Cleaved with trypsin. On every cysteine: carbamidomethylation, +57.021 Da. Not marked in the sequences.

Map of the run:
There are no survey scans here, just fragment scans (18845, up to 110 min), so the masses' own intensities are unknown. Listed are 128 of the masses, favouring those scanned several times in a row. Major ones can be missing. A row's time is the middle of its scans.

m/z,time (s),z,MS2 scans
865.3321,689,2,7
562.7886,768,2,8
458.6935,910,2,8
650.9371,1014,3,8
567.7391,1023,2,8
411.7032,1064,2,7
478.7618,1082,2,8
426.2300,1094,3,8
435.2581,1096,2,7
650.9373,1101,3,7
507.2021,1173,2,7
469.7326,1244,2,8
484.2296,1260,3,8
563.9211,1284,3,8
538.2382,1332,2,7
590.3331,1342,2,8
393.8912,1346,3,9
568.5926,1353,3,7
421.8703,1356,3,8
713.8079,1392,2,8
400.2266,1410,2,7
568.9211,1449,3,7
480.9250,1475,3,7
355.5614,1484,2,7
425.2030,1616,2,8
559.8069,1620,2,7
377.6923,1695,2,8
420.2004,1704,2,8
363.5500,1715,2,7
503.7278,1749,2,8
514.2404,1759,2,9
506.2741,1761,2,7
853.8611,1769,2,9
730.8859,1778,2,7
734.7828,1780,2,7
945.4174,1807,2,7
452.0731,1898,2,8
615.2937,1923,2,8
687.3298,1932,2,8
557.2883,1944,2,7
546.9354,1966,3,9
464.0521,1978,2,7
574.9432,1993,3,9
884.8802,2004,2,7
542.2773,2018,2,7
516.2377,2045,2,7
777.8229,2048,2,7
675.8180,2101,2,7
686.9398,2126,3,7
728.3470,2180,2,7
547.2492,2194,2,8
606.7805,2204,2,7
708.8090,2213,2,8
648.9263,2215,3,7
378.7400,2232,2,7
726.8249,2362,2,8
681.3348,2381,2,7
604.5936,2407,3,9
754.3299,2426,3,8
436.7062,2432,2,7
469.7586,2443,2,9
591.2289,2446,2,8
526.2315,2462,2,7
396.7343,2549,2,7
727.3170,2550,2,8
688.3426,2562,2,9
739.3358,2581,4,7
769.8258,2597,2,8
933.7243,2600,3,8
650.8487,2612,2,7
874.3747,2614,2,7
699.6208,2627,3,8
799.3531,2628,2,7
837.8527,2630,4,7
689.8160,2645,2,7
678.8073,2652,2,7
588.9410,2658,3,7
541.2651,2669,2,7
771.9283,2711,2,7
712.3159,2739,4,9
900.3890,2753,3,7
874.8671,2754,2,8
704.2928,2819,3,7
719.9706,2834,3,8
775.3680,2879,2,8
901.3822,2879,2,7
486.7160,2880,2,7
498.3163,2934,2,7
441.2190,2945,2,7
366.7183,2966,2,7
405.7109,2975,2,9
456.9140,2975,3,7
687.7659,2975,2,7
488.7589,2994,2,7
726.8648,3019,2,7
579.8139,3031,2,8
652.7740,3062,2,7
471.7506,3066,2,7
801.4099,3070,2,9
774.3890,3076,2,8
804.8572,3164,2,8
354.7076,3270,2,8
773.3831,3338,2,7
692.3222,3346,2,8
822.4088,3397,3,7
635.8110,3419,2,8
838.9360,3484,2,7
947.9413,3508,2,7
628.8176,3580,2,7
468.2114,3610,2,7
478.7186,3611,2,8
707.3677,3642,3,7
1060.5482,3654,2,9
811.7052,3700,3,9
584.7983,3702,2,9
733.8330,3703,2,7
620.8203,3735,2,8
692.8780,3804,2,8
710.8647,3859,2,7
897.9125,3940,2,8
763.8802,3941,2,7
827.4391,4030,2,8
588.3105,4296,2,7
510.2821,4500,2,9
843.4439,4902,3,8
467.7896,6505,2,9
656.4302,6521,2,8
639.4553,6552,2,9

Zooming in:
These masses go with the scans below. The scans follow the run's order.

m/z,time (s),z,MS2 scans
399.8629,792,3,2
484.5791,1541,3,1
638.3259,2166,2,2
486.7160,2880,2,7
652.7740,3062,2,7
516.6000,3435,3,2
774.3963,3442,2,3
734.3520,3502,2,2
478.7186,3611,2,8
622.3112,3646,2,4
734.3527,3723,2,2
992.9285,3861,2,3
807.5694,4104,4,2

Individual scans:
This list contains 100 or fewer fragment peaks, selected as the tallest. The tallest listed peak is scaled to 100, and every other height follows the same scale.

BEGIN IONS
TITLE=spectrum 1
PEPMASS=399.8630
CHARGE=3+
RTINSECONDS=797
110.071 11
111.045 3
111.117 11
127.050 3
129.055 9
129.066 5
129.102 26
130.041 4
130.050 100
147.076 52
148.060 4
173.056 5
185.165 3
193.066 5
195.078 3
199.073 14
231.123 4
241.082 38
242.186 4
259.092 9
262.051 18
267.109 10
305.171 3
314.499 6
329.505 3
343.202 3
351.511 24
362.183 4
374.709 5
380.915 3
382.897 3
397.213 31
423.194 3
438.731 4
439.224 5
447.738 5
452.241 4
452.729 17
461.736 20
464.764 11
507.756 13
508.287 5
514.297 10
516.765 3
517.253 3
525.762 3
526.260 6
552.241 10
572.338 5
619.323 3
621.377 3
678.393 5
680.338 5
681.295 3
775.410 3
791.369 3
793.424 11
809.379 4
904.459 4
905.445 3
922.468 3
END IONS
Peak assignments:
* 147.08 = y1 +Q
* 242.19 = b2 +IK
* 508.29 = b4 +HE
* 621.38 = b5 +L
* 678.39 = b6 +G
* 793.42 = b7 +D
* 397.21 = b7++
* 922.47 = b8 +E
* 461.74 = b8++
* 526.26 = b9++ +E
* 129.07 = y1-H2O
* 130.05 = y1-NH3
* 259.09 = y2-NH3
* 775.41 = b7-H2O
* 904.46 = b8-H2O
* 905.45 = b8-NH3
* 452.73 = b8-H2O++
* 517.25 = b9-H2O++
* 173.06 = internal-GD
* 267.11 = internal-HE
* 110.07 = imm(H)
Ranked matches:
1. IKHELGDEEQ	confident

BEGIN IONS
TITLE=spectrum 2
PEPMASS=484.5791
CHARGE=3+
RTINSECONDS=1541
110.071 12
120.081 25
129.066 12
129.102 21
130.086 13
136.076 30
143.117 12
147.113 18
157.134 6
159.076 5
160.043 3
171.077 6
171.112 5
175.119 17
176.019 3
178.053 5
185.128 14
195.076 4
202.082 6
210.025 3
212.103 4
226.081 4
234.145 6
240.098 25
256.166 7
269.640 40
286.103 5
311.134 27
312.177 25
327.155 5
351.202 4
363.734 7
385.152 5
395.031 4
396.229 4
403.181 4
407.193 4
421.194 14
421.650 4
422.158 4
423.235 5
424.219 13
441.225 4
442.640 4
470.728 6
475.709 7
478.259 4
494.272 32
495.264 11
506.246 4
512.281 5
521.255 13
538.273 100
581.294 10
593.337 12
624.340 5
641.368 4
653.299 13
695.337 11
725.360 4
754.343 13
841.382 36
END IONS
Peak assignments:
* 175.12 = y1 +R
* 312.18 = y2 +H
* 441.23 = y3 +E
* 538.27 = y4 +P
* 269.64 = y4++
* 653.30 = y5 +D
* 327.16 = y5++
* 754.34 = y6 +T
* 841.38 = y7 +S
* 421.19 = y7++
* 470.73 = y8++ +V
* 506.25 = y9++ +A
* 512.28 = b5
* 240.10 = b2-NH3
* 311.13 = b3-NH3
* 423.24 = b4-H2O
* 424.22 = b4-NH3
* 494.27 = b5-H2O
* 593.34 = b6-H2O
* 143.12 = internal-AV-CO
* 157.13 = internal-AL-CO
* 171.11 = internal-AV
* 185.13 = internal-AL
* 256.17 = internal-ALA
* 403.18 = internal-VSTD
* 110.07 = imm(H)
Ranked matches:
1. QQALAVSTDPEHR	confident

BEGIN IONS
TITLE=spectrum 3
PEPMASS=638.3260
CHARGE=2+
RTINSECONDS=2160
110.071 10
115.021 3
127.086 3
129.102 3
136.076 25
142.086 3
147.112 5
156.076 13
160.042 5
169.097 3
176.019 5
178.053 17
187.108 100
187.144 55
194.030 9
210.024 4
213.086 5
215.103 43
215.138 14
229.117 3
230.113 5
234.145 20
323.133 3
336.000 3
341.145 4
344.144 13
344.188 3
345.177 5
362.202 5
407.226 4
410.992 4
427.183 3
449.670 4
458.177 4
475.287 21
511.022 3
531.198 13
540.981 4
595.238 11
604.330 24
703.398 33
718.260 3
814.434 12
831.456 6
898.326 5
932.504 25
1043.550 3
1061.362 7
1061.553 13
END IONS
Peak assignments:
* 147.11 = y1 +K
* 362.20 = y3 +SQ
* 475.29 = y4 +I
* 604.33 = y5 +E
* 932.50 = y8 +ISQ
* 1061.55 = y9 +E
* 215.10 = b2 +VD
* 344.14 = b3 +E
* 129.10 = y1-H2O
* 344.19 = y3-H2O
* 345.18 = y3-NH3
* 187.11 = a2
Ranked matches:
1. VDEISQEISQK	probable

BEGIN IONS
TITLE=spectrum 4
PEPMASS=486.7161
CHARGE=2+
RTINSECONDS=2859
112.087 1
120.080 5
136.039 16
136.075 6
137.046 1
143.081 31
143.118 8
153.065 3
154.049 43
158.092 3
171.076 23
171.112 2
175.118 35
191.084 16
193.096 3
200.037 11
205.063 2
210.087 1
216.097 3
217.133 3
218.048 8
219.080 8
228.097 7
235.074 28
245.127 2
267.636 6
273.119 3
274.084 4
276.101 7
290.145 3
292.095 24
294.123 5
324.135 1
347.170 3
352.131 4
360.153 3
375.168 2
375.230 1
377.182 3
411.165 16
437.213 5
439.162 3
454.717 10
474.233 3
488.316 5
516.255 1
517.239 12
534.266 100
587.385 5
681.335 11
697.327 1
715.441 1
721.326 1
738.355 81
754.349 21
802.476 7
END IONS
Peak assignments:
* 175.12 = y1 +R
* 290.15 = y2 +D
* 437.21 = y3 +F
* 534.27 = y4 +P
* 267.64 = y4++
* 681.34 = y5 +F
* 738.36 = y6 +G
* 235.07 = b2 +SM(ox)
* 292.10 = b3 +G
* 439.16 = b4 +F
* 158.09 = y1-NH3
* 273.12 = y2-NH3
* 516.26 = y4-H2O
* 517.24 = y4-NH3
* 721.33 = y6-NH3
* 171.08 = b2-CH4SO
* 228.10 = b3-CH4SO
* 274.08 = b3-H2O
* 375.17 = b4-CH4SO
* 411.17 = a4
* 454.72 = precursor-CH4SO++
* 205.06 = internal-M(ox)G
* 217.13 = internal-FP-CO
* 245.13 = internal-FP
* 352.13 = internal-M(ox)GF
* 360.15 = internal-PFD
* 112.09 = imm(R-NH3)
* 120.08 = imm(F)
Ranked matches:
1. SM(ox)GFPFDR	confident

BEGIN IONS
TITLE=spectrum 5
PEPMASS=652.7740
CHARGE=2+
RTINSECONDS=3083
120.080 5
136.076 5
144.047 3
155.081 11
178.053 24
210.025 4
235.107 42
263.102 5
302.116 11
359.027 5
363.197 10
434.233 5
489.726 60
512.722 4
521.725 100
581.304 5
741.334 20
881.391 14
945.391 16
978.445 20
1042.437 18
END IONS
Peak assignments:
* 363.20 = y3 +STR
* 434.23 = y4 +A
* 581.30 = y5 +F
* 741.33 = y6 +C
* 945.39 = y8 +GM(ox)
* 1042.44 = y9 +P
* 521.73 = y9++
* 263.10 = b2 +DF
* 881.39 = y8-CH4SO
* 978.45 = y9-CH4SO
* 489.73 = y9-CH4SO++
* 512.72 = y9-H2O++
* 235.11 = a2
* 155.08 = internal-PG
* 302.12 = internal-PGM(ox)
* 120.08 = imm(F)
Ranked matches:
1. DFPGM(ox)CFASTR	confident

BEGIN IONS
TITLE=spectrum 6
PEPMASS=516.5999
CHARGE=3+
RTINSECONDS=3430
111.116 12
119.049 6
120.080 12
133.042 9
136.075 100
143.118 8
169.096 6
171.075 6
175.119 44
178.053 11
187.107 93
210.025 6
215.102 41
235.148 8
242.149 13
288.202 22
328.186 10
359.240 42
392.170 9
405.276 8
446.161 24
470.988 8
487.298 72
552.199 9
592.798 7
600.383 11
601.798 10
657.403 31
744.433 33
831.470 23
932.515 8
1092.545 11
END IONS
Peak assignments:
* 175.12 = y1 +R
* 288.20 = y2 +I
* 359.24 = y3 +A
* 487.30 = y4 +Q
* 600.38 = y5 +L
* 657.40 = y6 +G
* 744.43 = y7 +S
* 831.47 = y8 +S
* 932.52 = y9 +T
* 1092.55 = y10 +C
* 215.10 = b2 +DV
* 328.19 = b3 +I
* 601.80 = y11-H2O++
* 187.11 = a2
* 242.15 = internal-IQ
* 133.04 = imm(C(cam))
Ranked matches:
1. DVIQCTSSGLQAIR	confident

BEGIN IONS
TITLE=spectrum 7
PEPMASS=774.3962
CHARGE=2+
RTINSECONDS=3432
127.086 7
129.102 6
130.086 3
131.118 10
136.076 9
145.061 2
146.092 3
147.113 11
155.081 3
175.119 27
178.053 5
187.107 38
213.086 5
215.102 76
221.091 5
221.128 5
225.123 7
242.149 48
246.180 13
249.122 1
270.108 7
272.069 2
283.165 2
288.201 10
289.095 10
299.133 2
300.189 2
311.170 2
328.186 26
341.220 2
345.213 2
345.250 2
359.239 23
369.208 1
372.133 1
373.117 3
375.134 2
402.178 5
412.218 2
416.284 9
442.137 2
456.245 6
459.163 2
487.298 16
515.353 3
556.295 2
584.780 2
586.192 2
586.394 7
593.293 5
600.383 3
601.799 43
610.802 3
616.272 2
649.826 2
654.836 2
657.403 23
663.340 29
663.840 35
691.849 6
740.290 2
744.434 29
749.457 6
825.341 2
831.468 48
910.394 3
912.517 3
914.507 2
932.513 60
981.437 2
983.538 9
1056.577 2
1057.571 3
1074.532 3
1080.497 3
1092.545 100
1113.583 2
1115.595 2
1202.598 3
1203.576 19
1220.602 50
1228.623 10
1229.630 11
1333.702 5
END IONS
The same neutral mass as scan 6, at another charge and at about the same time. Recurring here: scan 6's y3, y4, y5, y6, y7, y8, y9 and y10.
Peak assignments:
* 175.12 = y1 +R
* 288.20 = y2 +I
* 359.24 = y3 +A
* 487.30 = y4 +Q
* 600.38 = y5 +L
* 657.40 = y6 +G
* 744.43 = y7 +S
* 831.47 = y8 +S
* 932.51 = y9 +T
* 1092.55 = y10 +C
* 1220.60 = y11 +Q
* 610.80 = y11++
* 215.10 = b2 +DV
* 328.19 = b3 +I
* 456.25 = b4 +Q
* 616.27 = b5 +C
* 914.51 = y9-H2O
* 1074.53 = y10-H2O
* 1202.60 = y11-H2O
* 1203.58 = y11-NH3
* 601.80 = y11-H2O++
* 187.11 = a2
* 300.19 = a3
* 145.06 = internal-SG
* 242.15 = internal-IQ
* 289.10 = internal-QC
* 341.22 = internal-VIQ
* 402.18 = internal-IQC
Ranked matches:
1. DVIQCTSSGLQAIR	confident

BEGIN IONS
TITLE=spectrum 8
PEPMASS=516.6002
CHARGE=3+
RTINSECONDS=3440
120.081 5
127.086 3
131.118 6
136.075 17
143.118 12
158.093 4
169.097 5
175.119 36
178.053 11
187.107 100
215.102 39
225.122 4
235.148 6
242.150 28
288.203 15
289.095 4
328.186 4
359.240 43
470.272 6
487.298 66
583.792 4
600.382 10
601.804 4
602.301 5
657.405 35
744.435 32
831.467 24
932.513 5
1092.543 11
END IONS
The same precursor as scan 6 and at about the same time. The peaks in common include that scan's y3, y4, y5, y6, y7, y8, y9 and y10.
Peak assignments:
* 175.12 = y1 +R
* 288.20 = y2 +I
* 359.24 = y3 +A
* 487.30 = y4 +Q
* 600.38 = y5 +L
* 657.41 = y6 +G
* 744.44 = y7 +S
* 831.47 = y8 +S
* 932.51 = y9 +T
* 1092.54 = y10 +C
* 215.10 = b2 +DV
* 328.19 = b3 +I
* 158.09 = y1-NH3
* 470.27 = y4-NH3
* 601.80 = y11-H2O++
* 187.11 = a2
* 242.15 = internal-IQ
* 289.10 = internal-QC
* 602.30 = y11-H2O++ isotope
Ranked matches:
1. DVIQCTSSGLQAIR	confident

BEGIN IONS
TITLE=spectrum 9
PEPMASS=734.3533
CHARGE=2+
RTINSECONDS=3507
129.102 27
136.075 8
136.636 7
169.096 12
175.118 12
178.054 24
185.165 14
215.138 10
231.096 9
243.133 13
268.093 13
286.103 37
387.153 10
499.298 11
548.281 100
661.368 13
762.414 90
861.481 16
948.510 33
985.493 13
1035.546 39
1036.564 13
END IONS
Peak assignments:
* 175.12 = y1 +R
* 548.28 = y4 +PFE
* 661.37 = y5 +I
* 762.41 = y6 +T
* 861.48 = y7 +V
* 948.51 = y8 +S
* 1035.55 = y9 +S
* 286.10 = b3-H2O
* 215.14 = internal-TI
* 231.10 = internal-TE
Ranked matches:
1. N(deam)STESSVTIPFER	probable

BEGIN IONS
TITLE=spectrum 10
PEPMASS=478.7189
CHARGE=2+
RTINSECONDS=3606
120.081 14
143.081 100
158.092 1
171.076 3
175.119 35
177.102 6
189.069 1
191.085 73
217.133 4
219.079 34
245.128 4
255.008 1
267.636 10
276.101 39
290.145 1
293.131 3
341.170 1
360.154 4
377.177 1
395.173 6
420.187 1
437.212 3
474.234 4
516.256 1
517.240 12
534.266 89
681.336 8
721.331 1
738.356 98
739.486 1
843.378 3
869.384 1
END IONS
Against scan 4, this peptide measures about 15.99 Da lighter. Recurring here: scan 4's y1, y2, y3, y4, y4++, y5 and y6. Shifted by that mass: that scan's b2 to 219.08, b3 to 276.10.
Peak assignments:
* 175.12 = y1 +R
* 290.15 = y2 +D
* 437.21 = y3 +F
* 534.27 = y4 +P
* 267.64 = y4++
* 681.34 = y5 +F
* 341.17 = y5++
* 738.36 = y6 +G
* 219.08 = b2 +SM
* 276.10 = b3 +G
* 158.09 = y1-NH3
* 420.19 = y3-NH3
* 516.26 = y4-H2O
* 517.24 = y4-NH3
* 721.33 = y6-NH3
* 191.09 = a2
* 189.07 = internal-MG
* 217.13 = internal-FP-CO
* 245.13 = internal-FP
* 360.15 = internal-PFD
* 120.08 = imm(F)
Ranked matches:
1. SMGFPFDR	confident

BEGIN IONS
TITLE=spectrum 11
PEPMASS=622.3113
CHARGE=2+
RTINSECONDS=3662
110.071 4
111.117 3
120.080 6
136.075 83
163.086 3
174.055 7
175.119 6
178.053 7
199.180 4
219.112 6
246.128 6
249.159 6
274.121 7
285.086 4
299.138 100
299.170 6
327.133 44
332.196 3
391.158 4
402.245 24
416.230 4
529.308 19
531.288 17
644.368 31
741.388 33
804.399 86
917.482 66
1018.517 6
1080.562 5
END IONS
Peak assignments:
* 175.12 = y1 +R
* 402.25 = y4 +GVA
* 531.29 = y5 +E
* 644.37 = y6 +L
* 804.40 = y7 +C
* 917.48 = y8 +I
* 1080.56 = y9 +Y
* 327.13 = b2 +YY
* 299.14 = a2
* 246.13 = internal-IC-CO
* 274.12 = internal-IC
* 136.08 = imm(Y)
Ranked matches:
1. YYICLEGVAR	confident

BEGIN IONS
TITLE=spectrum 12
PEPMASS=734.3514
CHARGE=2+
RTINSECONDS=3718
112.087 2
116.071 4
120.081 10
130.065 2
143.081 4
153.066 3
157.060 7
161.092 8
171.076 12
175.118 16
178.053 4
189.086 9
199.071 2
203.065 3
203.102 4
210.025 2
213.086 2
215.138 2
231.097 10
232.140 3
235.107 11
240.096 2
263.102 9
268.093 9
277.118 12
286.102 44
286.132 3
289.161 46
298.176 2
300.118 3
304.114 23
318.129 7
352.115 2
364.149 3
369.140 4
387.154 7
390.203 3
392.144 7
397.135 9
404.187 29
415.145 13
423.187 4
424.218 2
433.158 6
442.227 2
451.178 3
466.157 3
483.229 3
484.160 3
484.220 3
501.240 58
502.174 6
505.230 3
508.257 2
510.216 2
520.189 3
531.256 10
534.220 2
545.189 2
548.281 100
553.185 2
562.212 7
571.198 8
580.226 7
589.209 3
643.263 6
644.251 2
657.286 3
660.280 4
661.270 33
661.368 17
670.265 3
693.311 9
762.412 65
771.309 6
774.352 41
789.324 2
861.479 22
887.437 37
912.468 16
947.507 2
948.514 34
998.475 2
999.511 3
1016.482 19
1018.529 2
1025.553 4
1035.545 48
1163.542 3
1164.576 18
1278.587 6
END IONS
The same precursor as scan 9, but 4 min later. Shared peaks include scan 9's y1, y4, y5, y6, y7, y8 and y9.
Peak assignments:
* 175.12 = y1 +R
* 548.28 = y4 +PFE
* 661.37 = y5 +I
* 762.41 = y6 +T
* 861.48 = y7 +V
* 948.51 = y8 +S
* 1035.55 = y9 +S
* 1164.58 = y10 +E
* 203.07 = b2 +N(deam)S
* 304.11 = b3 +T
* 433.16 = b4 +E
* 520.19 = b5 +S
* 531.26 = y4-NH3
* 1018.53 = y9-NH3
* 286.10 = b3-H2O
* 415.15 = b4-H2O
* 502.17 = b5-H2O
* 589.21 = b6-H2O
* 789.32 = b8-H2O
* 161.09 = internal-ST-CO
* 171.08 = internal-ST-H2O
* 189.09 = internal-ST
* 203.10 = internal-TE-CO
* 213.09 = internal-TE-H2O
* 215.14 = internal-TI
* 231.10 = internal-TE
* 277.12 = internal-FE
* 300.12 = internal-STE-H2O
* 318.13 = internal-STE
* 112.09 = imm(R-NH3)
* 120.08 = imm(F)
Ranked matches:
1. N(deam)STESSVTIPFER	confident

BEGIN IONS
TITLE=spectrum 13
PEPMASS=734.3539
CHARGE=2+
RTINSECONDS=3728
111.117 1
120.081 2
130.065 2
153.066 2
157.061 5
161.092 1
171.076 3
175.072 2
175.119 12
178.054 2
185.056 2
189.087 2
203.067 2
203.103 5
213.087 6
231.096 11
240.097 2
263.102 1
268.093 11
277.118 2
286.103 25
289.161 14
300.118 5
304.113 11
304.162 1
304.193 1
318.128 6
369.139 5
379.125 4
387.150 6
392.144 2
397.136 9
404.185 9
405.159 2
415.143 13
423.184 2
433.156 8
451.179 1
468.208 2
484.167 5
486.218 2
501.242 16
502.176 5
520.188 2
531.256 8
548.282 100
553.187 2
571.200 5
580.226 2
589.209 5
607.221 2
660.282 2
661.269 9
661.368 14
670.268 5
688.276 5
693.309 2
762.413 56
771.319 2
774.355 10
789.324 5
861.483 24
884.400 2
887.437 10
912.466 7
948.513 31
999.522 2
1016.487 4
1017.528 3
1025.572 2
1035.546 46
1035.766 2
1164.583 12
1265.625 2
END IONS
Same precursor as scan 9, but 4 min later. Recurring here: scan 9's y1, y4, y5, y6, y7, y8 and y9.
Peak assignments:
* 175.12 = y1 +R
* 304.16 = y2 +E
* 548.28 = y4 +PF
* 661.37 = y5 +I
* 762.41 = y6 +T
* 861.48 = y7 +V
* 948.51 = y8 +S
* 1035.55 = y9 +S
* 1164.58 = y10 +E
* 1265.63 = y11 +T
* 203.07 = b2 +N(deam)S
* 304.11 = b3 +T
* 433.16 = b4 +E
* 520.19 = b5 +S
* 607.22 = b6 +S
* 531.26 = y4-NH3
* 1017.53 = y9-H2O
* 185.06 = b2-H2O
* 286.10 = b3-H2O
* 415.14 = b4-H2O
* 502.18 = b5-H2O
* 589.21 = b6-H2O
* 688.28 = b7-H2O
* 789.32 = b8-H2O
* 175.07 = a2
* 405.16 = a4
* 161.09 = internal-ST-CO
* 171.08 = internal-ST-H2O
* 189.09 = internal-ST
* 203.10 = internal-TE-CO
* 213.09 = internal-TE-H2O
* 231.10 = internal-TE
* 277.12 = internal-FE
* 300.12 = internal-STE-H2O
* 318.13 = internal-STE
* 120.08 = imm(F)
Ranked matches:
1. N(deam)STESSVTIPFER	confident

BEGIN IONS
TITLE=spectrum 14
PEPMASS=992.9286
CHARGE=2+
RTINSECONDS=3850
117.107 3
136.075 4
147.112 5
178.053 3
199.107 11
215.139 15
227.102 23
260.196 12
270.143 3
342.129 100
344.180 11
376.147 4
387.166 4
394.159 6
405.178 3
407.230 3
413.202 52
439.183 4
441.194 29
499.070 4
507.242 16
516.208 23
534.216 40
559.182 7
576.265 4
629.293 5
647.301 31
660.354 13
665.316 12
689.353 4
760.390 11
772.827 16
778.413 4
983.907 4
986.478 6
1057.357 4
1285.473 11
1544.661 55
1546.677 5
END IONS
Peak assignments:
* 147.11 = y1 +K
* 260.20 = y2 +L
* 660.35 = y6
* 986.48 = y8 +YY
* 1544.66 = y13
* 772.83 = y13++
* 227.10 = b2 +PE
* 342.13 = b3 +D
* 441.19 = b4 +V
* 199.11 = a2
* 413.20 = a4
* 559.18 = internal-PGCED
* 136.08 = imm(Y)
Ranked matches:
1. PEDVPGCEDYYGDLDLK	probable

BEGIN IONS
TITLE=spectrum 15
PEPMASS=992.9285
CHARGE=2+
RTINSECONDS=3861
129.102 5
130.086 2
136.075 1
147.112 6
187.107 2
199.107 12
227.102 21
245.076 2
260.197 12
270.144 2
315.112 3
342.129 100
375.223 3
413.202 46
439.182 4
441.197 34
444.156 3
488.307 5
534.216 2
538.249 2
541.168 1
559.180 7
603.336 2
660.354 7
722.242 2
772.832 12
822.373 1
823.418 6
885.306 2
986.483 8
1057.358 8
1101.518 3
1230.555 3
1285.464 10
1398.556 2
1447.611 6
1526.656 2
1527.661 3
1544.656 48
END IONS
Same precursor as scan 14 and at about the same time. Shared peaks include scan 14's b3, b4, y1, y2, y6, y8, y13 and y13++.
Peak assignments:
* 147.11 = y1 +K
* 260.20 = y2 +L
* 375.22 = y3 +D
* 488.31 = y4 +L
* 603.34 = y5 +D
* 660.35 = y6 +G
* 823.42 = y7 +Y
* 986.48 = y8 +Y
* 1101.52 = y9 +D
* 1230.56 = y10 +E
* 1447.61 = y12 +GC
* 1544.66 = y13 +P
* 772.83 = y13++
* 822.37 = y14++ +V
* 227.10 = b2 +PE
* 342.13 = b3 +D
* 441.20 = b4 +V
* 538.25 = b5 +P
* 129.10 = y1-H2O
* 130.09 = y1-NH3
* 1526.66 = y13-H2O
* 199.11 = a2
* 413.20 = a4
* 245.08 = internal-ED
* 315.11 = internal-PGC
* 444.16 = internal-PGCE
* 559.18 = internal-PGCED
* 722.24 = internal-PGCEDY
* 136.08 = imm(Y)
* 1527.66 = y13-H2O isotope
Ranked matches:
1. PEDVPGCEDYYGDLDLK	confident

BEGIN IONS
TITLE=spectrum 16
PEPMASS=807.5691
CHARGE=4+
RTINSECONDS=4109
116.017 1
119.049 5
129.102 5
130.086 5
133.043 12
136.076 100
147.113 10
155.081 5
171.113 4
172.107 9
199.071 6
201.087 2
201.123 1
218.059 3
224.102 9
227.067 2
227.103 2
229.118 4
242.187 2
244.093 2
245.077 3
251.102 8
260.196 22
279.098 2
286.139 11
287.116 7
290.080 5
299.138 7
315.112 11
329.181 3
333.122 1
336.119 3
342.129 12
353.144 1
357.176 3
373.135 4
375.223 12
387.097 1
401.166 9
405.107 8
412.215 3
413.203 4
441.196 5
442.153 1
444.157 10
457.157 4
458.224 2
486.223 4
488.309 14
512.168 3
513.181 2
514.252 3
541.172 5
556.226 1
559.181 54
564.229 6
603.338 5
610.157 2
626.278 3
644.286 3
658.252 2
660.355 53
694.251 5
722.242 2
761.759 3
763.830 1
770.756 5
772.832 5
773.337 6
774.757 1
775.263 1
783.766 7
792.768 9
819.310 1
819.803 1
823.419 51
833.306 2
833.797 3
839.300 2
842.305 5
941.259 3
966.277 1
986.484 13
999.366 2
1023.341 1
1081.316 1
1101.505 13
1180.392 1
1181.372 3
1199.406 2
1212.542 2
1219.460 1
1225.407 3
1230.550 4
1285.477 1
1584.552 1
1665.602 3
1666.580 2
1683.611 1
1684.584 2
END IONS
Compared with scan 14, the neutral mass is about 1242.40 Da heavier. Recurring here: that scan's y1, y2, y6, y8 and y13++. Moved by the same mass: scan 14's b4 to 1683.61 (b16 here).
Peak assignments:
* 147.11 = y1 +K
* 260.20 = y2 +L
* 375.22 = y3 +D
* 488.31 = y4 +L
* 603.34 = y5 +D
* 660.36 = y6 +G
* 823.42 = y7 +Y
* 412.22 = y7++
* 986.48 = y8 +Y
* 1101.51 = y9 +D
* 1230.55 = y10 +E
* 772.83 = y13++ +PGC
* 171.11 = b2 +IG
* 286.14 = b3 +D
* 1683.61 = b16
* 129.10 = y1-H2O
* 130.09 = y1-NH3
* 242.19 = y2-H2O
* 1212.54 = y10-H2O
* 763.83 = y13-H2O++
* 1225.41 = b12-H2O
* 1665.60 = b16-H2O
* 1666.58 = b16-NH3
* 155.08 = internal-PG
* 201.12 = internal-DL-CO
* 218.06 = internal-GC
* 227.07 = internal-ED-H2O
* 227.10 = internal-PE
* 229.12 = internal-DL
* 245.08 = internal-ED
* 251.10 = internal-DY-CO
* 279.10 = internal-DY
* 290.08 = internal-CE
* 315.11 = internal-PGC
* 336.12 = internal-YGD
* 342.13 = internal-EDP
* 387.10 = internal-CED-H2O
* 401.17 = internal-GDLD
* 405.11 = internal-CED
* 441.20 = internal-PEDV
* 444.16 = internal-PGCE
* 457.16 = internal-DPED
* 559.18 = internal-PGCED
* 722.24 = internal-PGCEDY
* 133.04 = imm(C(cam))
* 136.08 = imm(Y)
* 773.34 = y13++ isotope
Ranked matches:
1. IGDSDGTGNCEDPEDVPGCEDYYGDLDLK with a sodium ion in place of a proton (+21.982 Da) (unlocalised)	probable

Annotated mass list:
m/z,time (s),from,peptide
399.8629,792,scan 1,IKHELGDEEQ
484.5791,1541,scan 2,QQALAVSTDPEHR
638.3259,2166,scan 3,VDEISQEISQK
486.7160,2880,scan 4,SM(ox)GFPFDR
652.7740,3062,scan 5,DFPGM(ox)CFASTR
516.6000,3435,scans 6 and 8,DVIQCTSSGLQAIR
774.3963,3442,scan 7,DVIQCTSSGLQAIR
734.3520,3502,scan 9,N(deam)STESSVTIPFER
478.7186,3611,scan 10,SMGFPFDR
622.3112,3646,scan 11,YYICLEGVAR
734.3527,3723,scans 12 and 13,N(deam)STESSVTIPFER
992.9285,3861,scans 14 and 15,PEDVPGCEDYYGDLDLK
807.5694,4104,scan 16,IGDSDGTGNCEDPEDVPGCEDYYGDLDLK with a sodium ion in place of a proton (+21.982 Da); the site is not settled